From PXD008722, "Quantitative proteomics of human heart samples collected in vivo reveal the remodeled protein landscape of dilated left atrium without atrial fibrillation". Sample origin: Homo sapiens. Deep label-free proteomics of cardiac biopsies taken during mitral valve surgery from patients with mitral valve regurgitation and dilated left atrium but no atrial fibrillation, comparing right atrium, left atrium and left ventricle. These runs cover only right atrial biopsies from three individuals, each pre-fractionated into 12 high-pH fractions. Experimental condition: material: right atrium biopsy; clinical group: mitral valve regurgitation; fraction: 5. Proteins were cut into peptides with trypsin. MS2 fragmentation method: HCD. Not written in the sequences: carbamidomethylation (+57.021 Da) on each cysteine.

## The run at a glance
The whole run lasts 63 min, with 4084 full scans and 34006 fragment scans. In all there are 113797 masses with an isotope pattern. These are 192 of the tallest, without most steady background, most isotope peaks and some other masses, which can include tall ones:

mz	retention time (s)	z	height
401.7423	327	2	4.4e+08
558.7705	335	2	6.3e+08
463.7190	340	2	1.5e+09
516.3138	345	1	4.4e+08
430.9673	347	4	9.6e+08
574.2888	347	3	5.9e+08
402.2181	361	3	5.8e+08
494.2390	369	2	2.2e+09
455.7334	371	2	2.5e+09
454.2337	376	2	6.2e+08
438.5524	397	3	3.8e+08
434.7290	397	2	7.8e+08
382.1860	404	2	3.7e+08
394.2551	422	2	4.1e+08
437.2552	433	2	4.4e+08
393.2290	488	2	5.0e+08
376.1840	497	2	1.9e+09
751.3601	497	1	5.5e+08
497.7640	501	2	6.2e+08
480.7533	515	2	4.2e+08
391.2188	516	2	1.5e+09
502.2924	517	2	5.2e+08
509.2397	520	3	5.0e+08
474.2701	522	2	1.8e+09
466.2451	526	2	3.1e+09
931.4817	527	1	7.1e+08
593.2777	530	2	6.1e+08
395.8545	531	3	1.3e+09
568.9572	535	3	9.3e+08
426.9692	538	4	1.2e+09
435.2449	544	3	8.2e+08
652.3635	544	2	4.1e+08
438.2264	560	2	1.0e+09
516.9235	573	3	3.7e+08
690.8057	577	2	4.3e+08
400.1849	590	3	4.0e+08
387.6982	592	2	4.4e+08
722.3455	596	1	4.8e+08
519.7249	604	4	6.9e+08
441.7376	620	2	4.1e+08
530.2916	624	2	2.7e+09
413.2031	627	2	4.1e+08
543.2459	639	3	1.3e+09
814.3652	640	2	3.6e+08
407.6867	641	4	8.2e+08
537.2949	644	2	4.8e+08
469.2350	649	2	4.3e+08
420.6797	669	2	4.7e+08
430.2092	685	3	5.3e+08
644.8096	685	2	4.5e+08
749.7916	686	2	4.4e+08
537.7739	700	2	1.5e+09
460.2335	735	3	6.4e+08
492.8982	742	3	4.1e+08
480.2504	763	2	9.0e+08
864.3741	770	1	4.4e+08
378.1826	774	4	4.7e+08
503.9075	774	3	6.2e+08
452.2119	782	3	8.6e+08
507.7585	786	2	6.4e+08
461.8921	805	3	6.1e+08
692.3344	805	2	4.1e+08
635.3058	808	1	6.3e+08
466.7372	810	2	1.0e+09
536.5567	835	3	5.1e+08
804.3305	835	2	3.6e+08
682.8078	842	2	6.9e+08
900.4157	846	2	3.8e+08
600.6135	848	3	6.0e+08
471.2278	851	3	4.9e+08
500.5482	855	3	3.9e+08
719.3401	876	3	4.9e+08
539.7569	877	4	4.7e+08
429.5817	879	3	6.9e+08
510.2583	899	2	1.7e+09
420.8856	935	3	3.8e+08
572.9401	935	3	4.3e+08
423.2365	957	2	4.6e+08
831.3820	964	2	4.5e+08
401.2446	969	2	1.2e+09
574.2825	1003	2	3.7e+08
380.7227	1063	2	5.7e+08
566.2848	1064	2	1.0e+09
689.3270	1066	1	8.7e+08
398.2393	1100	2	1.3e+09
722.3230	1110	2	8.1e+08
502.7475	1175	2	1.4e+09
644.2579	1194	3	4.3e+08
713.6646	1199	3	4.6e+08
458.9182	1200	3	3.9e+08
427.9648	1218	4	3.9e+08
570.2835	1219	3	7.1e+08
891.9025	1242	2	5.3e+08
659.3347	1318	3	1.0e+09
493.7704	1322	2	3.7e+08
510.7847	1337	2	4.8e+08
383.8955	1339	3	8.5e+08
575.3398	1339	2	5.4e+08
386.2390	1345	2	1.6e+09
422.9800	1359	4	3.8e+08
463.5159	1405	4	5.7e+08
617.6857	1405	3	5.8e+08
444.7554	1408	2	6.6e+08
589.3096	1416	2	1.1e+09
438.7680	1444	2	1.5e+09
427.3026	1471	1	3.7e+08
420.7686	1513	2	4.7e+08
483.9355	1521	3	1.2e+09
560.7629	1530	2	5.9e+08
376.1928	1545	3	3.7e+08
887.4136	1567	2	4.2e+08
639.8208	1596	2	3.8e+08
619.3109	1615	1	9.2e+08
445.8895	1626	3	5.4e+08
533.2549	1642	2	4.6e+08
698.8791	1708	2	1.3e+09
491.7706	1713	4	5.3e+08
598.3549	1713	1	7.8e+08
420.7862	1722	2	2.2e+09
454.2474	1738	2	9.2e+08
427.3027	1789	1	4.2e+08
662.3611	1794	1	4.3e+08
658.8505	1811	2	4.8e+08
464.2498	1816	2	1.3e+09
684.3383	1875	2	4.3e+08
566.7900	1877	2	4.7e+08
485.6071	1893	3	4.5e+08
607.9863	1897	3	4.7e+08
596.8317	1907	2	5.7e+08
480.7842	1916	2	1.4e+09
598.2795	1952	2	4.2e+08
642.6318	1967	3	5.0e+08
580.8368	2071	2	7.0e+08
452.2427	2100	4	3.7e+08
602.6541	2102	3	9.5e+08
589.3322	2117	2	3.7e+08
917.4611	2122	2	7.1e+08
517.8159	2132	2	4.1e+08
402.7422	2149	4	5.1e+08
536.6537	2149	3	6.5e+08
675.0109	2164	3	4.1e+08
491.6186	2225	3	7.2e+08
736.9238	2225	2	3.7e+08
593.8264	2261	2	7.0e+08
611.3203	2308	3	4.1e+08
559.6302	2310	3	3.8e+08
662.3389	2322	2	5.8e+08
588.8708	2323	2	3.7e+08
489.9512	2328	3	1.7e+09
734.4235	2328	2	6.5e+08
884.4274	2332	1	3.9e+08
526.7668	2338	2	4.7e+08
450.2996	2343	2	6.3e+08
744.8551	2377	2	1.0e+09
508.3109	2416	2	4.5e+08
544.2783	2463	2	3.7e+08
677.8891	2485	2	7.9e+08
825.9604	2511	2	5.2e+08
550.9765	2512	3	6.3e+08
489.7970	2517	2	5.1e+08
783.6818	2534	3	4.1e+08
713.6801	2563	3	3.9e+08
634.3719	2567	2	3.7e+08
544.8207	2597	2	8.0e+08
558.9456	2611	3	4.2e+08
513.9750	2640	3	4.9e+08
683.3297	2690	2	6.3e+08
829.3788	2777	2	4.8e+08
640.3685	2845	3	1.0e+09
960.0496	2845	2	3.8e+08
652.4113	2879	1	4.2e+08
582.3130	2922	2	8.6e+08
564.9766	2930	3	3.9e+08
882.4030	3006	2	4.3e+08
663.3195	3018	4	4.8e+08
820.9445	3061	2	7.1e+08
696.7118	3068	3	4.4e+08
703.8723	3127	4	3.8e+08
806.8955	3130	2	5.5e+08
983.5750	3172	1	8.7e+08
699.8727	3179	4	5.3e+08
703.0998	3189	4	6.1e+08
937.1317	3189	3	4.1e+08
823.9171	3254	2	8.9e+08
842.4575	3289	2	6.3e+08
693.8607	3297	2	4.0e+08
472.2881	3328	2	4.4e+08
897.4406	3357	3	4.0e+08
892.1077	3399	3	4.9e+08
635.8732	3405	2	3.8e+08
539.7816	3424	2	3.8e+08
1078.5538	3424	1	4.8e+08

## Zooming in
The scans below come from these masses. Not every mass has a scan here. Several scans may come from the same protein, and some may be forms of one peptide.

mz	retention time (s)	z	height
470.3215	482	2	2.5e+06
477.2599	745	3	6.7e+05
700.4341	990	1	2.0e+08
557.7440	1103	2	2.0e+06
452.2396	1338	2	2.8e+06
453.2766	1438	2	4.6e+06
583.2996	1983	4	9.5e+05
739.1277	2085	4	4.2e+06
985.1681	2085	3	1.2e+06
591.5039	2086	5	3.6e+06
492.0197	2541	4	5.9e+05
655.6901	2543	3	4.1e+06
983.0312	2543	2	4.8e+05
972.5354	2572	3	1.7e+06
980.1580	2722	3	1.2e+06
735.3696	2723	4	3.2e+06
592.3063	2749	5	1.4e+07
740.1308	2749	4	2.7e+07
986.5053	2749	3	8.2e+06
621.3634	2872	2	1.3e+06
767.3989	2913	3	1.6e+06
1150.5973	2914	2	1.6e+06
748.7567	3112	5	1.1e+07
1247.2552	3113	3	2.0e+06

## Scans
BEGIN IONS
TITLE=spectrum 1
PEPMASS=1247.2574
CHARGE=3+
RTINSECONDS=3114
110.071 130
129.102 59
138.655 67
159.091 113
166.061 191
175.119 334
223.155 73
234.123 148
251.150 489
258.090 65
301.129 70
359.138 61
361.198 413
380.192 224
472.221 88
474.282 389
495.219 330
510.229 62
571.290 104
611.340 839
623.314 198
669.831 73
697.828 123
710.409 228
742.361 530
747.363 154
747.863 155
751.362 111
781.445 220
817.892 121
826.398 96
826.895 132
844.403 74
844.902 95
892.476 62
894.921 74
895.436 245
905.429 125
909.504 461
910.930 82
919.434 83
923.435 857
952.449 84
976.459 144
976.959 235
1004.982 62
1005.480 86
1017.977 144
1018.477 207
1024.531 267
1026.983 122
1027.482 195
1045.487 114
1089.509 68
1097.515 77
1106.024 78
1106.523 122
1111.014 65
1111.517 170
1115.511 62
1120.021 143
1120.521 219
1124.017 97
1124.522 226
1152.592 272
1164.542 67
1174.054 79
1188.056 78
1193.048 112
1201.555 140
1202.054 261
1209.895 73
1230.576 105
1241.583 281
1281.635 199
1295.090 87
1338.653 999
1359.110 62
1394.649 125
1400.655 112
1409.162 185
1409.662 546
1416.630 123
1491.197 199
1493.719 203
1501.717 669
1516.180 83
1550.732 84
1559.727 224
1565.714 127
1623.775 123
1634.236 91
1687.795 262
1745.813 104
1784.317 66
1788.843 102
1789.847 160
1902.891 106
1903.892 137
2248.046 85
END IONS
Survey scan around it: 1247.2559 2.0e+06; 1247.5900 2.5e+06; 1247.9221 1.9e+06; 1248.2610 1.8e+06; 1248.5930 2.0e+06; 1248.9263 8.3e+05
First choice: IHEDKHYPCTLVGTWNTWYGEQDQAVHLWR [high]
Protein: Protein NipSnap homolog 2 (NIPSNAP2, O75323)
Fragment assignments:
175.119: y1
361.198: y2
474.282: y3
611.340: y4
710.409: y5
781.445: y6
909.504: y7
1024.531: y8
1152.592: y9
1281.635: y10
1338.653: y11
669.831: y11++
1501.717: y12
751.362: y12++
1687.795: y13
844.403: y13++
1788.843: y14
894.921: y14++
1902.891: y15
1124.017: y18++
1409.162: y23++
251.150: b2
380.192: b3
495.219: b4
623.314: b5
923.435: b7
1394.649: b11
697.828: b11++
1493.719: b12
747.363: b12++
1550.732: b13
826.398: b14++
919.434: b15++
976.459: b16++
1026.983: b17++
1120.021: b18++
1201.555: b19++
892.476: y7-NH3
1115.511: y18-NH3++
1164.542: y19-H2O++
1400.655: y23-NH3++
742.361: b6-H2O
905.429: b7-H2O
817.892: b14-NH3++
910.930: b15-NH3++
1017.977: b17-H2O++
1018.477: b17-NH3++
1111.014: b18-H2O++
1111.517: b18-NH3++
1193.048: b19-NH3++
223.155: a2
895.436: a7
1241.583: precursor-NH3+++
258.090: internal PC
301.129: internal HY
359.138: internal PCT
472.221: internal PCTL
510.229: internal HEDK
571.290: internal PCTLV
110.071: imm(H)
159.091: imm(W)
747.863: b12++ 13C
826.895: b14++ 13C
844.902: y13++ 13C
976.959: b16++ 13C
1027.482: b17++ 13C
1120.521: b18++ 13C
1124.522: y18++ 13C
1202.054: b19++ 13C
1409.662: y23++ 13C
1789.847: y14 13C
1903.892: y15 13C

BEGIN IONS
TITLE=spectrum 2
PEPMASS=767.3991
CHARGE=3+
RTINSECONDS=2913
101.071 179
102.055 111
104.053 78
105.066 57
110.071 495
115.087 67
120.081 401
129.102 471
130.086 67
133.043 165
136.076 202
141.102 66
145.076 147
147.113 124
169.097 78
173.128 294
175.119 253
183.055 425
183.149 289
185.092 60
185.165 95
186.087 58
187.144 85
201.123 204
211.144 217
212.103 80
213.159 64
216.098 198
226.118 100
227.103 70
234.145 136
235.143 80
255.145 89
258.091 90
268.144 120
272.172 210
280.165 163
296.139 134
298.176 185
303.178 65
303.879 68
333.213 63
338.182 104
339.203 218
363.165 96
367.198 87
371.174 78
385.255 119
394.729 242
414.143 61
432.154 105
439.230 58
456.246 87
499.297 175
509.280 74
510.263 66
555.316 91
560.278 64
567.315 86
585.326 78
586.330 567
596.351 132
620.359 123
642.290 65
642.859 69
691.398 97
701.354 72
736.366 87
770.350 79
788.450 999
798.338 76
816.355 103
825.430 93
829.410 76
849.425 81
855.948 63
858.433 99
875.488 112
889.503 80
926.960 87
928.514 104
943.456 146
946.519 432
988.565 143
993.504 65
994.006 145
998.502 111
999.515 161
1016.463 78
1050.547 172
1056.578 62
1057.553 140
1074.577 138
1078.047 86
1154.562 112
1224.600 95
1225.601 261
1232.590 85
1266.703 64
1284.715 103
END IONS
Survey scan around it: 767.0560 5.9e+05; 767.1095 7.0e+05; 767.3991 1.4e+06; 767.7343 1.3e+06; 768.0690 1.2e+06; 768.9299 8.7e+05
First choice: ISPLSSPCSSPLQGTPASSLVSK [high]
Protein: cGMP-inhibited 3',5'-cyclic phosphodiesterase 3A (PDE3A, Q14432)
Fragment assignments:
147.113: y1
234.145: y2
333.213: y3
620.359: y6
691.398: y7
788.450: y8
394.729: y8++
889.503: y9
946.519: y10
1074.577: y11
1284.715: y13
642.859: y13++
858.433: y17++
201.123: b2
298.176: b3
585.326: b6
1016.463: b10
129.102: y1-H2O
130.086: y1-NH3
928.514: y10-H2O
1057.553: y11-NH3
1266.703: y13-H2O
849.425: y17-H2O++
993.504: y20-NH3++
280.165: b3-H2O
567.315: b6-H2O
173.128: a2
339.203: internal PLQ
432.154: internal SSPC
456.246: internal PASSL
555.316: internal PASSLV
642.290: internal PLSSPC
101.071: imm(Q)
133.043: imm(C(cam))
994.006: y20-NH3++ 13C

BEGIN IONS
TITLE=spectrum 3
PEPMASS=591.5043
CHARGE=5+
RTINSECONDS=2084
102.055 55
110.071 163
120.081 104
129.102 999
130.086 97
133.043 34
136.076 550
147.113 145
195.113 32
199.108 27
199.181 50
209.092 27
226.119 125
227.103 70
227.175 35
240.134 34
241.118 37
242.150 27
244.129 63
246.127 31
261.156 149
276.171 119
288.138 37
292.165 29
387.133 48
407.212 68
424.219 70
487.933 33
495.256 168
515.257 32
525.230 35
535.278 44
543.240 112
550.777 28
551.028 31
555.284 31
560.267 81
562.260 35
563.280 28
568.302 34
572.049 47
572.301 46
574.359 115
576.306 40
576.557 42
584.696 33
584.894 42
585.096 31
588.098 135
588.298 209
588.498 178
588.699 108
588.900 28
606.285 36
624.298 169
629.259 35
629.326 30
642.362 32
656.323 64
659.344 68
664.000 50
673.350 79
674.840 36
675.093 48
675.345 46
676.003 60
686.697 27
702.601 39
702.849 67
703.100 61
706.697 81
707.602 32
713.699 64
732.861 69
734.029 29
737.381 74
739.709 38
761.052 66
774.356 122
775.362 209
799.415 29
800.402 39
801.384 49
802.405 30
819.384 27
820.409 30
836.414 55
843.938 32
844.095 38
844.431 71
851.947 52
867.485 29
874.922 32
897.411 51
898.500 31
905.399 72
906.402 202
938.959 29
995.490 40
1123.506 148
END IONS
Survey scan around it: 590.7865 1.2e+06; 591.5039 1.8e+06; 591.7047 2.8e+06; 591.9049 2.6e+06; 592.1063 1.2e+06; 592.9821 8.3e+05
First choice: KETSNLYKLQFHNVKPECLEAYNK [high]
Protein: Protein NipSnap homolog 2 (NIPSNAP2, O75323)
Fragment assignments:
147.113: y1
261.156: y2
424.219: y3
495.256: y4
624.298: y5
737.381: y6
897.411: y7
1123.506: y9
562.260: y9++
732.861: y12++
801.384: y13++
874.922: y14++
938.959: y15++
995.490: y16++
664.000: y16+++
706.697: y17+++
761.052: y18+++
560.267: b5
673.350: b6
836.414: b7
535.278: b13+++
851.947: b14++
568.302: b14+++
739.709: b18+++
820.409: b20+++
844.095: b21+++
129.102: y1-H2O
130.086: y1-NH3
244.129: y2-NH3
606.285: y5-H2O
240.134: b2-H2O
241.118: b2-NH3
543.240: b5-NH3
656.323: b6-NH3
819.384: b7-NH3
588.098: precursor-NH3^5
199.108: internal PE-CO
209.092: internal PE-H2O
227.103: internal PE
242.150: internal LQ
292.165: internal YK
387.133: internal PEC
629.259: internal PECLE
102.055: imm(E)
110.071: imm(H)
120.081: imm(F)
133.043: imm(C(cam))
136.076: imm(Y)
588.298: precursor-NH3^5 13C
588.498: precursor-NH3^5 13C2
588.699: precursor-NH3^5 13C3
844.431: b21+++ 13C

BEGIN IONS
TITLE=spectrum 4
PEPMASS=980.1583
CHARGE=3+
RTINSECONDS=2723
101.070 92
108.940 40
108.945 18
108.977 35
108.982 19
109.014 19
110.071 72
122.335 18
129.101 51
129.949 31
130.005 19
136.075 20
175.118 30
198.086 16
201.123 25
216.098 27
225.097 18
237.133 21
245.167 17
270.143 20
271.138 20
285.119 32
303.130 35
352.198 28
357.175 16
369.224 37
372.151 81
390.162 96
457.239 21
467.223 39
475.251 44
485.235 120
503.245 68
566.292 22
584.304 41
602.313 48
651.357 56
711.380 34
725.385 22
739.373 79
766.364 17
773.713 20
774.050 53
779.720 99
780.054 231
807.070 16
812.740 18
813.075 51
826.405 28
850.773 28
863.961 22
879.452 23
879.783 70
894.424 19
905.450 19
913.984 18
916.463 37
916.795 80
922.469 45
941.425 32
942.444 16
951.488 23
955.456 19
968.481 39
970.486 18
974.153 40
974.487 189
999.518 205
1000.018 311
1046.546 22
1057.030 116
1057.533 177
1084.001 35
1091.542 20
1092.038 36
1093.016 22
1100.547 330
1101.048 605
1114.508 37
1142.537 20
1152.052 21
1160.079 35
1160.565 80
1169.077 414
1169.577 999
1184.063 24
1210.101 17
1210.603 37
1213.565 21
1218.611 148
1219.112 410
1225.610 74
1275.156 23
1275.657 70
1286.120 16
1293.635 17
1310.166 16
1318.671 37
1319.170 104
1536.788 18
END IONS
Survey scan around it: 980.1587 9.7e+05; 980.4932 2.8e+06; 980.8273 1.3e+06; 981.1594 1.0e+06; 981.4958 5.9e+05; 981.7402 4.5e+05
First choice: SSQSLVHSDGNTYLSWLQQRPGQPPR [high]
Protein: Probable non-functional immunoglobulin kappa variable 2D-24 (IGKV2D-24, A0A075B6R9) (or a close relative)
Fragment assignments:
175.118: y1
369.224: y3
651.357: y6
725.385: y12++
913.984: y15++
999.518: y17++
1057.030: y18++
1100.547: y19++
1169.077: y20++
1218.611: y21++
1275.156: y22++
1318.671: y23++
879.452: y23+++
303.130: b3
390.162: b4
503.245: b5
602.313: b6
739.373: b7
826.405: b8
941.425: b9
352.198: y3-NH3
1046.546: y9-NH3
1091.542: y19-H2O++
1092.038: y19-NH3++
1160.079: y20-H2O++
1160.565: y20-NH3++
1210.101: y21-NH3++
1310.166: y23-NH3++
285.119: b3-H2O
372.151: b4-H2O
485.235: b5-H2O
584.304: b6-H2O
475.251: a5
711.380: a7
974.153: precursor-H2O+++
974.487: precursor-NH3+++
101.070: imm(Q)
110.071: imm(H)
136.075: imm(Y)
879.783: y23+++ 13C
1000.018: y17++ 13C
1057.533: y18++ 13C
1101.048: y19++ 13C
1169.577: y20++ 13C
1210.603: y21-NH3++ 13C
1219.112: y21++ 13C
1319.170: y23++ 13C

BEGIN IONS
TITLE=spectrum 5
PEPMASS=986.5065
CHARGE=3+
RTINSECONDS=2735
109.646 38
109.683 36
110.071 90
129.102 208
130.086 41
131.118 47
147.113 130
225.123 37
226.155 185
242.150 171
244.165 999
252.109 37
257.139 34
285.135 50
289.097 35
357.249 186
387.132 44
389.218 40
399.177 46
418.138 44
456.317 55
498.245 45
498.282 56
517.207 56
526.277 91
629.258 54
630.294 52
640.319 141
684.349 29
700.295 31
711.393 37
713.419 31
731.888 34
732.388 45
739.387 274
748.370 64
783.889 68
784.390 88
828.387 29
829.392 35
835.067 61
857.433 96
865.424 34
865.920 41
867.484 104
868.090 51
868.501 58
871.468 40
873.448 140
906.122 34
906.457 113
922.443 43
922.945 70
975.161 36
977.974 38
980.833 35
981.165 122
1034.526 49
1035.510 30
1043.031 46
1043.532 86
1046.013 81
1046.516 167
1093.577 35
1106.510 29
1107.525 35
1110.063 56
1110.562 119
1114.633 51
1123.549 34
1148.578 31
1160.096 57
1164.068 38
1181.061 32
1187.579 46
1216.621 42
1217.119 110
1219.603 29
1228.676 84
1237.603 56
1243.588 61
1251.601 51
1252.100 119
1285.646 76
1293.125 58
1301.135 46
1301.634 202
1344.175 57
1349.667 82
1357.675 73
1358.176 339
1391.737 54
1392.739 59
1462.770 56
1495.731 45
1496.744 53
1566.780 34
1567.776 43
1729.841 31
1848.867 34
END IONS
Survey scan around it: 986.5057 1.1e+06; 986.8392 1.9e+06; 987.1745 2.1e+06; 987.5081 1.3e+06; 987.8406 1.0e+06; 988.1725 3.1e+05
First choice: LQFHNVKPECLEAYNKICQEVLPK [high]
Protein: Protein NipSnap homolog 2 (NIPSNAP2, O75323)
Fragment assignments:
147.113: y1
244.165: y2
357.249: y3
456.317: y4
713.419: y6
873.448: y7
1114.633: y9
1228.676: y10
1391.737: y11
1462.770: y12
731.888: y12++
1046.013: y17++
1110.063: y18++
1216.621: y20++
906.122: y22+++
242.150: b2
389.218: b3
526.277: b4
640.319: b5
739.387: b6
867.484: b7
1093.577: b9
1495.731: b12
748.370: b12++
1566.780: b13
783.889: b13++
1729.841: b14
865.424: b14++
922.443: b15++
1043.031: b17++
1251.601: b20++
1301.135: b21++
1357.675: b22++
129.102: y1-H2O
130.086: y1-NH3
226.155: y2-H2O
225.123: b2-NH3
1349.667: b11-NH3
977.974: b16-NH3++
1034.526: b17-NH3++
498.282: a4
711.393: a6
980.833: precursor-NH3+++
252.109: internal HN
257.139: internal FH-CO
285.135: internal FH
289.097: internal CQ
387.132: internal PEC
399.177: internal FHN
418.138: internal CQE
498.245: internal FHNV
517.207: internal CQEV
629.258: internal PECLE
700.295: internal PECLEA
110.071: imm(H)
732.388: y12++ 13C
784.390: b13++ 13C
865.920: b14++ 13C
922.945: b15++ 13C
1043.532: b17++ 13C
1046.516: y17++ 13C
1110.562: y18++ 13C
1217.119: y20++ 13C
1252.100: b20++ 13C
1392.739: y11 13C
1496.744: b12 13C
1567.776: b13 13C

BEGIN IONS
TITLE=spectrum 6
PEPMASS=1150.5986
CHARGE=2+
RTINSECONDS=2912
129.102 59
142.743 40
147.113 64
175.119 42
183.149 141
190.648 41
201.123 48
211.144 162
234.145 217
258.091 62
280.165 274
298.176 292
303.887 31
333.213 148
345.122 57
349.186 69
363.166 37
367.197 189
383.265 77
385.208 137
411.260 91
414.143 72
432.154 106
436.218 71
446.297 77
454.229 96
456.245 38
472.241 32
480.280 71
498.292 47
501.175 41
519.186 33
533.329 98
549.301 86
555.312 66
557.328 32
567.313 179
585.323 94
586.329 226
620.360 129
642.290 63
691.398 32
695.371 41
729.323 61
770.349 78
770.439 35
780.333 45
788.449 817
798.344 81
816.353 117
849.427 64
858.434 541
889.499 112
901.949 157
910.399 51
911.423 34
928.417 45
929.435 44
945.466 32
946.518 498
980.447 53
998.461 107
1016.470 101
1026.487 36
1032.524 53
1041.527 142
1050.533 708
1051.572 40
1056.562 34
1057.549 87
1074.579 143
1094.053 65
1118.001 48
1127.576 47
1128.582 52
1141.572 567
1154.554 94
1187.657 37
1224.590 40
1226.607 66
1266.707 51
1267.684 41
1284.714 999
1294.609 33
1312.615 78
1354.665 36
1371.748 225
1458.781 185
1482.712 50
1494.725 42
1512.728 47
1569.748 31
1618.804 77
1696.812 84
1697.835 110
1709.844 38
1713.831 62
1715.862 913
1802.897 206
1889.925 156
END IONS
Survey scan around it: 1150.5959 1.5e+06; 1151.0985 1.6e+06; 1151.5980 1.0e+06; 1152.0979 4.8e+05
The same neutral mass as scan 2, in a different charge state and at about the same time. The peaks in common include scan 2's y6, y7, y8, y9, y10, y11, y13 and y17++.
First choice: ISPLSSPCSSPLQGTPASSLVSK [high]
Protein: cGMP-inhibited 3',5'-cyclic phosphodiesterase 3A (PDE3A, Q14432)
Fragment assignments:
147.113: y1
234.145: y2
333.213: y3
446.297: y4
533.329: y5
620.360: y6
691.398: y7
788.449: y8
889.499: y9
946.518: y10
1074.579: y11
1187.657: y12
1284.714: y13
1371.748: y14
1458.781: y15
1618.804: y16
1715.862: y17
858.434: y17++
1802.897: y18
901.949: y18++
1889.925: y19
945.466: y19++
1050.533: y21++
1094.053: y22++
201.123: b2
298.176: b3
411.260: b4
498.292: b5
585.323: b6
929.435: b9
1016.470: b10
1226.607: b12
1354.665: b13
1512.728: b15
129.102: y1-H2O
770.439: y8-H2O
1056.562: y11-H2O
1057.549: y11-NH3
1266.707: y13-H2O
1267.684: y13-NH3
1697.835: y17-H2O
849.427: y17-H2O++
1041.527: y21-H2O++
280.165: b3-H2O
480.280: b5-H2O
567.313: b6-H2O
911.423: b9-H2O
998.461: b10-H2O
1494.725: b15-H2O
383.265: a4
557.328: a6
183.149: internal PL-CO
211.144: internal PL
258.091: internal PC
345.122: internal SPC
385.208: internal SPLS
432.154: internal SSPC
456.245: internal PASSL
555.312: internal PASSLV
642.290: internal PLSSPC

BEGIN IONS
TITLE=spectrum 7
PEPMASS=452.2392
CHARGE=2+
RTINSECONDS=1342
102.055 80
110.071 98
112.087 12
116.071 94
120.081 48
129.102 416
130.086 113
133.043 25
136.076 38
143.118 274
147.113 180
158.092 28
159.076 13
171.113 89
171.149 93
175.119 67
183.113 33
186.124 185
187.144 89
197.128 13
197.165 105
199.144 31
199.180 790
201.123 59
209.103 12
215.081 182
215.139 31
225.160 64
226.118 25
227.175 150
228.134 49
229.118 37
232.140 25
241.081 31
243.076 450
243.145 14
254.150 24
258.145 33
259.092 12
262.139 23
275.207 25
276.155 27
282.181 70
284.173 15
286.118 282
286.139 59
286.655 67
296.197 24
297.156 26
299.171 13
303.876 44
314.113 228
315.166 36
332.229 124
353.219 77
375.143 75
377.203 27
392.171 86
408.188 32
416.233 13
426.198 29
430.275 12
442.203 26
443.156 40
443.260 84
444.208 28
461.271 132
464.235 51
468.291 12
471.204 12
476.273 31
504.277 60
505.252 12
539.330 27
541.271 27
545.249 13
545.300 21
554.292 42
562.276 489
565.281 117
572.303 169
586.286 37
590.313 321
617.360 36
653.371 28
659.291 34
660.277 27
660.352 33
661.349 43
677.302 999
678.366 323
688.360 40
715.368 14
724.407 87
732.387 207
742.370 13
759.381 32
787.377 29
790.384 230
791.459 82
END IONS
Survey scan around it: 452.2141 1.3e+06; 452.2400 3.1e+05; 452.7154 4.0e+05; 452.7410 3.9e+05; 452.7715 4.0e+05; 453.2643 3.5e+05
First choice: IIDGICGR [high]
Protein: COMM domain-containing protein 8 (COMMD8, Q9NX08)
Fragment assignments:
175.119: y1
232.140: y2
392.171: y3
505.252: y4
562.276: y5
677.302: y6
790.384: y7
227.175: b2
158.092: y1-NH3
375.143: y3-NH3
545.249: y5-NH3
659.291: y6-H2O
660.277: y6-NH3
199.180: a2
286.139: internal IDG
112.087: imm(R-NH3)
133.043: imm(C(cam))
Probable co-eluting peptide: LLLTSTEK, charge 2, m/z 452.77; its peaks: y1 147.113, y2 276.155, y3 377.203, y4 464.235, y5 565.281, y6 678.366

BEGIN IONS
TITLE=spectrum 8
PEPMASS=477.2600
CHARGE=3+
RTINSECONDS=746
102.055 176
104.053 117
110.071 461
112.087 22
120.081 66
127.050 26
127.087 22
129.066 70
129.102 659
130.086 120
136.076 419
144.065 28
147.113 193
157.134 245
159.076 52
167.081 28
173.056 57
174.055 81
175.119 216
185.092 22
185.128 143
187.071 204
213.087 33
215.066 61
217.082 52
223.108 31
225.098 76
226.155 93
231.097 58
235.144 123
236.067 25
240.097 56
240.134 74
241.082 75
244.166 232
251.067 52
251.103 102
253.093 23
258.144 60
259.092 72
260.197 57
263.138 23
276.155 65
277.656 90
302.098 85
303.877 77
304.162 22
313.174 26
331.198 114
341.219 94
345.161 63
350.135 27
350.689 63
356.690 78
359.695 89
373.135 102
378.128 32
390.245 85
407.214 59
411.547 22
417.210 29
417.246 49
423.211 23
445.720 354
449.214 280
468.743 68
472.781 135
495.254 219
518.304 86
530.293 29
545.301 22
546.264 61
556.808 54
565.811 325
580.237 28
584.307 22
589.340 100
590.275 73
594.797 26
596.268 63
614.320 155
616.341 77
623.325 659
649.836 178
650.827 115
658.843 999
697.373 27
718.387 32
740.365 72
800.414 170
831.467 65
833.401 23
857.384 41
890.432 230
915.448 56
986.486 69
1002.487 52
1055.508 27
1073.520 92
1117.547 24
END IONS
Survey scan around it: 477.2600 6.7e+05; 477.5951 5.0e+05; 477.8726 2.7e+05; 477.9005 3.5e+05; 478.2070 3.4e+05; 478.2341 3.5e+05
First choice: IADADLSRKESPK [high]
Protein: Isoform 3 of Aspartyl/asparaginyl beta-hydroxylase (ASPH, Q12797-3)
Fragment assignments:
147.113: y1
244.166: y2
331.198: y3
831.467: y7
472.781: y8++
530.293: y9++
565.811: y10++
623.325: y11++
658.843: y12++
185.128: b2
129.102: y1-H2O
130.086: y1-NH3
226.155: y2-H2O
556.808: y10-H2O++
614.320: y11-H2O++
649.836: y12-H2O++
157.134: a2
302.098: internal DAD
373.135: internal ADAD
102.055: imm(E)
112.087: imm(R-NH3)

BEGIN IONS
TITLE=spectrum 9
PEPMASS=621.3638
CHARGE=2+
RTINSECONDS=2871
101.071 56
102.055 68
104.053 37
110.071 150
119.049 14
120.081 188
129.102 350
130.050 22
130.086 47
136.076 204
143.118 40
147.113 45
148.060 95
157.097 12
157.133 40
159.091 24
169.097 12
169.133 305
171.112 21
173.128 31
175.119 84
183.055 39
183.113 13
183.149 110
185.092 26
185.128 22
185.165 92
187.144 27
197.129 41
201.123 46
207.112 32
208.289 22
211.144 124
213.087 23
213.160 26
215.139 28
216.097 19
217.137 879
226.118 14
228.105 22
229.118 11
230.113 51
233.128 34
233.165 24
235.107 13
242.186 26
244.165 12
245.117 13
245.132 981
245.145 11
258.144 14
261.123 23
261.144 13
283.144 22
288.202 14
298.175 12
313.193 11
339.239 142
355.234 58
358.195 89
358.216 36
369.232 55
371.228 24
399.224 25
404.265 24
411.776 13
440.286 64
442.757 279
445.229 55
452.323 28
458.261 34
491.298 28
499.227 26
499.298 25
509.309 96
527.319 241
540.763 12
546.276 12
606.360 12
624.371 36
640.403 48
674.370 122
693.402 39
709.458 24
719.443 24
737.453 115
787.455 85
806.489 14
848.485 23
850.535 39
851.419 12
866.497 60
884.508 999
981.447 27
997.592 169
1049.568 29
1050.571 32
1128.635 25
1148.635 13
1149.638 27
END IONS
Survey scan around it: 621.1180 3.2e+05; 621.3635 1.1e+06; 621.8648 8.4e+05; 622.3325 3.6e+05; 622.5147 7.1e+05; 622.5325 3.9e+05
First choice: IMIPLKTSPLQ[Deamidated] [high]
Protein: Protein NipSnap homolog 2 (NIPSNAP2, O75323)
Fragment assignments:
148.060: y1
261.144: y2
358.195: y3
445.229: y4
546.276: y5
674.370: y6
787.455: y7
884.508: y8
442.757: y8++
997.592: y9
499.298: y9++
1128.635: y10
245.132: b2
358.216: b3
491.298: b9++
130.050: y1-H2O
866.497: y8-H2O
217.137: a2
157.097: internal SP-CO
183.149: internal IP-CO
185.092: internal SP
211.144: internal IP
242.186: internal LK
298.175: internal SPL
339.239: internal PLK
399.224: internal TSPL
440.286: internal PLKT
452.323: internal IPLK
527.319: internal PLKTS
624.371: internal PLKTSP
104.053: imm(M)

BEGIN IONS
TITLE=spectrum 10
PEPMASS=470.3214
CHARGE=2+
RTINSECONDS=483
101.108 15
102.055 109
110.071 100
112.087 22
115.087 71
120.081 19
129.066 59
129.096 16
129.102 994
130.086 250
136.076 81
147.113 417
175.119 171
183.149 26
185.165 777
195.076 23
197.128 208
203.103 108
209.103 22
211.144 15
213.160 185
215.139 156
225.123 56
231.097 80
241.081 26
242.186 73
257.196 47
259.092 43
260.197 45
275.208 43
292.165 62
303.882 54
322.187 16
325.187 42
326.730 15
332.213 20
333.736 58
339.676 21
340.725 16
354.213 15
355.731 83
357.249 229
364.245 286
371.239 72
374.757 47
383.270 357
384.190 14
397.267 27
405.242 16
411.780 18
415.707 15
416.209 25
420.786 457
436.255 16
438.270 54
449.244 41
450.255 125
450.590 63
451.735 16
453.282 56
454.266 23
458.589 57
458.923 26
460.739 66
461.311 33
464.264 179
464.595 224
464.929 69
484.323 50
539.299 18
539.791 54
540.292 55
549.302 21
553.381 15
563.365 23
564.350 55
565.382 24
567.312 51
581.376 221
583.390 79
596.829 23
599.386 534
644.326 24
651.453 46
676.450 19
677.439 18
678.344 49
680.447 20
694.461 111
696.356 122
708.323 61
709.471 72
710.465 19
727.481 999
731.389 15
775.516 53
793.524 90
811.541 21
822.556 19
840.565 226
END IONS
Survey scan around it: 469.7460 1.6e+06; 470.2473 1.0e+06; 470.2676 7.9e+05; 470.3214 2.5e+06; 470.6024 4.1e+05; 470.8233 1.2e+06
First choice: VLKKNPLK [high]
Protein: Large ribosomal subunit protein uL4 (RPL4, P36578)
Fragment assignments:
147.113: y1
260.197: y2
357.249: y3
599.386: y5
727.481: y6
364.245: y6++
840.565: y7
420.786: y7++
213.160: b2
583.390: b5
680.447: b6
340.725: b6++
793.524: b7
397.267: b7++
129.102: y1-H2O
130.086: y1-NH3
242.186: y2-H2O
453.282: y4-H2O
454.266: y4-NH3
355.731: y6-NH3++
565.382: b5-H2O
332.213: b6-NH3++
775.516: b7-H2O
185.165: a2
461.311: precursor-H2O++
183.149: internal PL-CO
211.144: internal PL
257.196: internal KK
325.187: internal NPL
371.239: internal KKN
484.323: internal LKKN
101.108: imm(K)

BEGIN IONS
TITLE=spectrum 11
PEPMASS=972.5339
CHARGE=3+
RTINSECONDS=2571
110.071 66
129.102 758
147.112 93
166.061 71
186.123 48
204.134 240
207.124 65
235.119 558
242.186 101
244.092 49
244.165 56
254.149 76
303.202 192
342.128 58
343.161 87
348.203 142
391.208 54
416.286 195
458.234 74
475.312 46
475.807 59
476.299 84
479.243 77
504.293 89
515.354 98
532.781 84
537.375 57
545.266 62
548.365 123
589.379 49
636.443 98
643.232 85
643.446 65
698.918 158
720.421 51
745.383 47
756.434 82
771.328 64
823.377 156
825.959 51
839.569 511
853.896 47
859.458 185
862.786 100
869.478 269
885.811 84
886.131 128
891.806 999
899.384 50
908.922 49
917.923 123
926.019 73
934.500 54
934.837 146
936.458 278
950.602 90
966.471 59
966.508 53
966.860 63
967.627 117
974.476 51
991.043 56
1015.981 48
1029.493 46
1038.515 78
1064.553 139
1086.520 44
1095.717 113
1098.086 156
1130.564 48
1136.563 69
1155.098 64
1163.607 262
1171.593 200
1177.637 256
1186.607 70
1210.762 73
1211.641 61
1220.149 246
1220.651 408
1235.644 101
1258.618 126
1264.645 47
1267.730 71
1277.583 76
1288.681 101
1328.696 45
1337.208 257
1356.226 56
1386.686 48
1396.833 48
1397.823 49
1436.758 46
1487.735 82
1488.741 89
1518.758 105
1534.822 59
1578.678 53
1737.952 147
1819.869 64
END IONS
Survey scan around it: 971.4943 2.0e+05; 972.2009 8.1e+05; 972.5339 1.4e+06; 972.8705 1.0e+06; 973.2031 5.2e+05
First choice: IKPHLMSQELPEDWDKQPVKVLVGK via the M+1 peak [high]
Protein: Protein disulfide-isomerase (P4HB, P07237)
Fragment assignments:
147.112: y1
204.134: y2
303.202: y3
416.286: y4
515.354: y5
643.446: y6
839.569: y8
967.627: y9
1095.717: y10
548.365: y10++
1396.833: y12
698.918: y12++
756.434: y13++
1737.952: y15
869.478: y15++
926.019: y16++
1098.086: y19++
1163.607: y20++
1220.149: y21++
1288.681: y22++
859.458: y22+++
1337.208: y23++
891.806: y23+++
934.500: y24+++
242.186: b2
476.299: b4
589.379: b5
720.421: b6
1064.553: b9
532.781: b9++
1177.637: b10
1518.758: b13
1819.869: b15
974.476: b16++
1038.515: b17++
1136.563: b19++
1356.226: b23++
129.102: y1-H2O
186.123: y2-H2O
950.602: y9-NH3
475.807: y9-NH3++
1155.098: y20-NH3++
1211.641: y21-NH3++
1328.696: y23-NH3++
207.124: internal PH-CO
235.119: internal PH
342.128: internal PED
348.203: internal PHL
479.243: internal PHLM
537.375: internal PVKVL
636.443: internal PVKVLV
643.232: internal PEDWD
771.328: internal PEDWDK
110.071: imm(H)
934.837: y24+++ 13C
1220.651: y21++ 13C

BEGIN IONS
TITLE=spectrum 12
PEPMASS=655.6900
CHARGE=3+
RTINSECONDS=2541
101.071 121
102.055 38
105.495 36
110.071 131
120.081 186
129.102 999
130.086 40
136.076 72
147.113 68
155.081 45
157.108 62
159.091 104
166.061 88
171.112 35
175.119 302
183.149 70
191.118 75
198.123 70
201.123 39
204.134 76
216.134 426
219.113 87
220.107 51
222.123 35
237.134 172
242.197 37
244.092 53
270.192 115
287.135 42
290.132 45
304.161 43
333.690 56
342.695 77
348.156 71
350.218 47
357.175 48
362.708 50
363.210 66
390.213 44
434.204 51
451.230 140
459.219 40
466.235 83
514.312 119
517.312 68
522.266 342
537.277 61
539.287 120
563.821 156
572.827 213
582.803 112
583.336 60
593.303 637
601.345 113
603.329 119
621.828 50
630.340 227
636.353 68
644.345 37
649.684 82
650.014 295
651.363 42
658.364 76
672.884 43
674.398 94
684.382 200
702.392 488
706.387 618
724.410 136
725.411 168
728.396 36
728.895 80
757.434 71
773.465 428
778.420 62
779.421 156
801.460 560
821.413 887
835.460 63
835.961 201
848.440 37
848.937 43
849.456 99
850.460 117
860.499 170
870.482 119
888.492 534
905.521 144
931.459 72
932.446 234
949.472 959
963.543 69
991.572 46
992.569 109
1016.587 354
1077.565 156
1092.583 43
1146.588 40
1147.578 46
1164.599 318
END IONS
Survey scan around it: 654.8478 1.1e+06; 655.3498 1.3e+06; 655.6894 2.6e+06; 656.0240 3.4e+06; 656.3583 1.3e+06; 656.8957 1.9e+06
First choice: RLPFSTVSKQDLAAFER [high]
Protein: D-2-hydroxyglutarate dehydrogenase, mitochondrial (D2HGDH, Q8N465)
Fragment assignments:
175.119: y1
304.161: y2
451.230: y3
522.266: y4
593.303: y5
706.387: y6
821.413: y7
949.472: y8
1077.565: y9
539.287: y9++
1164.599: y10
582.803: y10++
848.440: y15++
270.192: b2
514.312: b4
601.345: b5
702.392: b6
801.460: b7
888.492: b8
1016.587: b9
572.827: b10++
630.340: b11++
157.108: y1-H2O
287.135: y2-NH3
434.204: y3-NH3
931.459: y8-H2O
932.446: y8-NH3
466.235: y8-H2O++
1146.588: y10-H2O
1147.578: y10-NH3
350.218: b3-NH3
583.336: b5-H2O
684.382: b6-H2O
342.695: b6-H2O++
870.482: b8-H2O
563.821: b10-H2O++
621.828: b11-NH3++
242.197: a2
674.398: a6
773.465: a7
860.499: a8
649.684: precursor-H2O+++
650.014: precursor-NH3+++
198.123: internal SK-H2O
201.123: internal TV
216.134: internal SK
244.092: internal QD
357.175: internal QDL
459.219: internal SKQD
101.071: imm(Q)
102.055: imm(E)
120.081: imm(F)
848.937: y15++ 13C
Probable co-eluting peptide: FAELAQIYAQR, charge 2, m/z 655.35; its peaks: b2 219.113, b3 348.156, y4 537.277, y6 778.420, y7 849.456

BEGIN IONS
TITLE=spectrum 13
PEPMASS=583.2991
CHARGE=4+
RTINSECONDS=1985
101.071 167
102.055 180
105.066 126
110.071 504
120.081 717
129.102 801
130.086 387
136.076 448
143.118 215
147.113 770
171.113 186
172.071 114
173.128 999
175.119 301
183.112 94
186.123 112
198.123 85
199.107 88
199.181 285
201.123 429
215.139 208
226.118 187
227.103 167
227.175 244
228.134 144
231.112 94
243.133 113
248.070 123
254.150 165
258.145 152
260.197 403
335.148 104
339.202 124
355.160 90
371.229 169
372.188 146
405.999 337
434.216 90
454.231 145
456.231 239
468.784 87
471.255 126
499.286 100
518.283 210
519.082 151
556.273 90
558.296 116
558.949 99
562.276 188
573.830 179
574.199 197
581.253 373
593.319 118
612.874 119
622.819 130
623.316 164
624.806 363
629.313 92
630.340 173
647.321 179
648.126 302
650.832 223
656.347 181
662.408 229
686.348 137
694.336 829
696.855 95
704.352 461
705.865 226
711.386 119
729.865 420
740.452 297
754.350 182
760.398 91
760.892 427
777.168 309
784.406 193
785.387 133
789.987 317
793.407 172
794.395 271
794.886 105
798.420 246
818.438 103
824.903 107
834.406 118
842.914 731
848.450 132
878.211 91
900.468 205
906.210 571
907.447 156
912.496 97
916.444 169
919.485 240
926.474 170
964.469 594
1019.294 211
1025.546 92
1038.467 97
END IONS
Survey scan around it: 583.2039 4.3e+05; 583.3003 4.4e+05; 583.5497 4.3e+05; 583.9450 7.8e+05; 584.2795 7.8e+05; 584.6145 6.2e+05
First choice: ISAVQFPESADTTAKQSLGSHR [high]
Protein: cGMP-inhibited 3',5'-cyclic phosphodiesterase 3A (PDE3A, Q14432)
Fragment assignments:
175.119: y1
456.231: y4
656.347: y6
784.406: y7
912.496: y8
593.319: y11++
650.832: y12++
686.348: y13++
729.865: y14++
794.395: y15++
842.914: y16++
562.276: y16+++
916.444: y17++
201.123: b2
371.229: b4
499.286: b5
785.387: y15-H2O++
834.406: y16-NH3++
907.447: y17-H2O++
183.112: b2-H2O
254.150: b3-H2O
173.128: a2
258.145: internal SAV
101.071: imm(Q)
102.055: imm(E)
110.071: imm(H)
120.081: imm(F)

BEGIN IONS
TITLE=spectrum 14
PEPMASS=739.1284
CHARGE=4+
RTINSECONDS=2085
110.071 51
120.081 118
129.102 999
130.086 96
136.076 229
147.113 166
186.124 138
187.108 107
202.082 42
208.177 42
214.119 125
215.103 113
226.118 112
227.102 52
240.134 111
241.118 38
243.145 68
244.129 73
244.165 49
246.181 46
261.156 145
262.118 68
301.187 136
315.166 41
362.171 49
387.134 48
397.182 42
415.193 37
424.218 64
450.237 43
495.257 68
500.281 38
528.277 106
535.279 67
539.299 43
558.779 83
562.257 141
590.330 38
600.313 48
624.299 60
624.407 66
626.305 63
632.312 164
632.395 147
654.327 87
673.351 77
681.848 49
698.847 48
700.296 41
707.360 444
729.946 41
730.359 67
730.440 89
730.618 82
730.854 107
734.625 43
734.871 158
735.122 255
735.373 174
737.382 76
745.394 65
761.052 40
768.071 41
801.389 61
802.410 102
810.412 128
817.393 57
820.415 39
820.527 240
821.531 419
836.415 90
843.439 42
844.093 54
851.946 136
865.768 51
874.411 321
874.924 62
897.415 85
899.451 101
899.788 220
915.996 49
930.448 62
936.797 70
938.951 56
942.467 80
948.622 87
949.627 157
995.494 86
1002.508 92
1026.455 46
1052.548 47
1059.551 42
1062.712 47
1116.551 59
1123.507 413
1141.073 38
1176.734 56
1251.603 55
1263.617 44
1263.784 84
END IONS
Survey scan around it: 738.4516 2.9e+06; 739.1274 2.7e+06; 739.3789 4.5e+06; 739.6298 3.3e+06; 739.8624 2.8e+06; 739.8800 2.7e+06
The same neutral mass as scan 3, at another charge and at about the same time. Shared peaks include that scan's y7, y9, y9++, y13++, y14++, y15++, y16++ and y18+++.
First choice: KETSNLYKLQFHNVKPECLEAYNK [high]
Protein: Protein NipSnap homolog 2 (NIPSNAP2, O75323)
Fragment assignments:
147.113: y1
261.156: y2
424.218: y3
495.257: y4
624.299: y5
737.382: y6
897.415: y7
1026.455: y8
1123.507: y9
562.257: y9++
1251.603: y10
626.305: y10++
801.389: y13++
874.924: y14++
938.951: y15++
995.494: y16++
1059.551: y17++
1141.073: y18++
761.052: y18+++
865.768: y21+++
899.451: y22+++
942.467: y23+++
673.351: b6
836.415: b7
539.299: b9++
745.394: b12++
802.410: b13++
535.279: b13+++
851.946: b14++
915.996: b15++
820.415: b20+++
844.093: b21+++
129.102: y1-H2O
130.086: y1-NH3
243.145: y2-H2O
244.129: y2-NH3
930.448: y15-NH3++
240.134: b2-H2O
241.118: b2-NH3
215.103: b4-NH3++
843.439: b14-NH3++
734.625: precursor-H2O++++
734.871: precursor-NH3++++
315.166: internal SNL
387.134: internal PEC
700.296: internal PECLEA
110.071: imm(H)
120.081: imm(F)
136.076: imm(Y)
735.122: precursor-NH3++++ 13C
735.373: precursor-NH3++++ 13C2
899.788: y22+++ 13C
Probable co-eluting peptide: DVFNKGYGFGM[Oxidation]VK, charge 2, m/z 739.36; its peaks: y2 246.181, b3 362.171, y4 450.237, y6 654.327, y7 817.393, y8 874.411, y9 1002.508, y10 1116.551, y11 1263.617

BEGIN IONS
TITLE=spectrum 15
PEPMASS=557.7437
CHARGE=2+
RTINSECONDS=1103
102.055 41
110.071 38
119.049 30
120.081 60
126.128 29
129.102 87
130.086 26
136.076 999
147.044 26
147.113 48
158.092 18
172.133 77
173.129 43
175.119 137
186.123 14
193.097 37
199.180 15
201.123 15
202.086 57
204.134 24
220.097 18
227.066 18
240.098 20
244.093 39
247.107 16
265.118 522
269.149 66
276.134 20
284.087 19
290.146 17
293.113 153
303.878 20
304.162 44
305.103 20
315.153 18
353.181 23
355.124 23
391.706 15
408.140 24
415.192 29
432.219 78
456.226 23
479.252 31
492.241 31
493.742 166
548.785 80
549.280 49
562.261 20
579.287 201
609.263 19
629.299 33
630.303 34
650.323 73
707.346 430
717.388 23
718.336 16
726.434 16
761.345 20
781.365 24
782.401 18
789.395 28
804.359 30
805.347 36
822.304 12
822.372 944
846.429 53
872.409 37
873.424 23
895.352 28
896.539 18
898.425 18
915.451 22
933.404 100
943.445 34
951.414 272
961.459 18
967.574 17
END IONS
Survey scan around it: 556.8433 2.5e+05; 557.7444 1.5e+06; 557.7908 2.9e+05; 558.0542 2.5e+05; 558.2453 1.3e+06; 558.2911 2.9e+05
First choice: YEN[Deamidated]GAFQER [high]
Protein: Thymidylate kinase (DTYMK, P23919)
Fragment assignments:
175.119: y1
304.162: y2
432.219: y3
579.287: y4
290.146: y4++
650.323: y5
707.346: y6
822.372: y7
951.414: y8
293.113: b2
408.140: b3
158.092: y1-NH3
415.192: y3-NH3
562.261: y4-NH3
804.359: y7-H2O
805.347: y7-NH3
933.404: y8-H2O
265.118: a2
244.093: internal N[Deamidated]GA
276.134: internal FQ
102.055: imm(E)
120.081: imm(F)
136.076: imm(Y)

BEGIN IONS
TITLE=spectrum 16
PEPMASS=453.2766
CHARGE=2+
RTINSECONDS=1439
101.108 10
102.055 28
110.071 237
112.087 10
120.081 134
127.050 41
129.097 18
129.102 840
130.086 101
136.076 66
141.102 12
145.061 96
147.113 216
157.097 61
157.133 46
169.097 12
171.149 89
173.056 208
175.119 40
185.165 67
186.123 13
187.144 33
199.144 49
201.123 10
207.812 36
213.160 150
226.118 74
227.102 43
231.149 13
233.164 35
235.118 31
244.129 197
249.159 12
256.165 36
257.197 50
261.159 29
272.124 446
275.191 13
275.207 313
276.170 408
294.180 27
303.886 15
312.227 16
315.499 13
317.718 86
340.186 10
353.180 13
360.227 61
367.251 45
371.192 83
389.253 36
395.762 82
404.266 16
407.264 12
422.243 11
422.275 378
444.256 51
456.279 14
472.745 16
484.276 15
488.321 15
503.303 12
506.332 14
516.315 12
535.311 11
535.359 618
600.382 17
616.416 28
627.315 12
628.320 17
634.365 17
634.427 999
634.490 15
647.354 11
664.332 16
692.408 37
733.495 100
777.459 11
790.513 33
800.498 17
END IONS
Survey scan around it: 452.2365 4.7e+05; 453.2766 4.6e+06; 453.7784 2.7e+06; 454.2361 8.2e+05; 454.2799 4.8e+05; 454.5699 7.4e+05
First choice: DGVVLFKK [high]
Protein: Protein disulfide-isomerase (P4HB, P07237)
Fragment assignments:
147.113: y1
275.207: y2
422.275: y3
535.359: y4
634.427: y5
317.718: y5++
733.495: y6
367.251: y6++
790.513: y7
395.762: y7++
173.056: b2
272.124: b3
371.192: b4
484.276: b5
129.102: y1-H2O
130.086: y1-NH3
257.197: y2-H2O
404.266: y3-H2O
353.180: b4-H2O
145.061: a2
244.129: a3
456.279: a5
157.097: internal GV
171.149: internal VV-CO
185.165: internal VL-CO
199.144: internal VV
213.160: internal VL
233.164: internal LF-CO
256.165: internal GVV
261.159: internal LF
276.170: internal FK
312.227: internal VVL
360.227: internal VLF
389.253: internal LFK
488.321: internal VLFK
101.108: imm(K)
120.081: imm(F)

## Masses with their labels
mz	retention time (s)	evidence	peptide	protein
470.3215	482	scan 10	VLKKNPLK	RPL4
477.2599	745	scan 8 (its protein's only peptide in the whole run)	IADADLSRKESPK	ASPH (rests on one peptide)
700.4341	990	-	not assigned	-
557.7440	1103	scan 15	YEN[Deamidated]GAFQER	DTYMK
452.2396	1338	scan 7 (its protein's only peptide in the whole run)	IIDGICGR	COMMD8 (rests on one peptide)
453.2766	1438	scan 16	DGVVLFKK	P4HB
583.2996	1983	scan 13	ISAVQFPESADTTAKQSLGSHR	PDE3A
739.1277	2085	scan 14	KETSNLYKLQFHNVKPECLEAYNK	NIPSNAP2
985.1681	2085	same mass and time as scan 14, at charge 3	KETSNLYKLQFHNVKPECLEAYNK	NIPSNAP2
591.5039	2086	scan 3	KETSNLYKLQFHNVKPECLEAYNK	NIPSNAP2
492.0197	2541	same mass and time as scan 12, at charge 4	RLPFSTVSKQDLAAFER	D2HGDH
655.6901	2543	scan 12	RLPFSTVSKQDLAAFER	D2HGDH
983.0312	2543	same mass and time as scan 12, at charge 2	RLPFSTVSKQDLAAFER	D2HGDH
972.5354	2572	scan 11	IKPHLMSQELPEDWDKQPVKVLVGK via the M+1 peak	P4HB
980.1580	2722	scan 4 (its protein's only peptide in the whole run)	SSQSLVHSDGNTYLSWLQQRPGQPPR	IGKV2D-24 (or a close relative) (rests on one peptide)
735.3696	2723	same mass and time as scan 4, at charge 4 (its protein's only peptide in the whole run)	SSQSLVHSDGNTYLSWLQQRPGQPPR	IGKV2D-24 (or a close relative) (rests on one peptide)
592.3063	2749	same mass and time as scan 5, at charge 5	LQFHNVKPECLEAYNKICQEVLPK	NIPSNAP2
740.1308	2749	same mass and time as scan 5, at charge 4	LQFHNVKPECLEAYNKICQEVLPK	NIPSNAP2
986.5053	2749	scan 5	LQFHNVKPECLEAYNKICQEVLPK	NIPSNAP2
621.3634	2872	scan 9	IMIPLKTSPLQ[Deamidated]	NIPSNAP2
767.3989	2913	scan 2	ISPLSSPCSSPLQGTPASSLVSK	PDE3A
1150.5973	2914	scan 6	ISPLSSPCSSPLQGTPASSLVSK	PDE3A
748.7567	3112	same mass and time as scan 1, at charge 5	IHEDKHYPCTLVGTWNTWYGEQDQAVHLWR	NIPSNAP2
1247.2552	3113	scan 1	IHEDKHYPCTLVGTWNTWYGEQDQAVHLWR	NIPSNAP2

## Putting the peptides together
- Scans 1, 3, 5, 9 and 14: 4 peptides of Protein NipSnap homolog 2 (NIPSNAP2, O75323). These scans cover residues 68-129 and 276-286 of its 286 residues.
- Scans 2, 6 and 13: 2 peptides of cGMP-inhibited 3',5'-cyclic phosphodiesterase 3A (PDE3A, Q14432). These scans cover residues 519-563 of its 1141 residues.
- Scans 11 and 16: 2 peptides of Protein disulfide-isomerase (P4HB, P07237). These scans cover residues 201-208 and 351-375 of its 508 residues.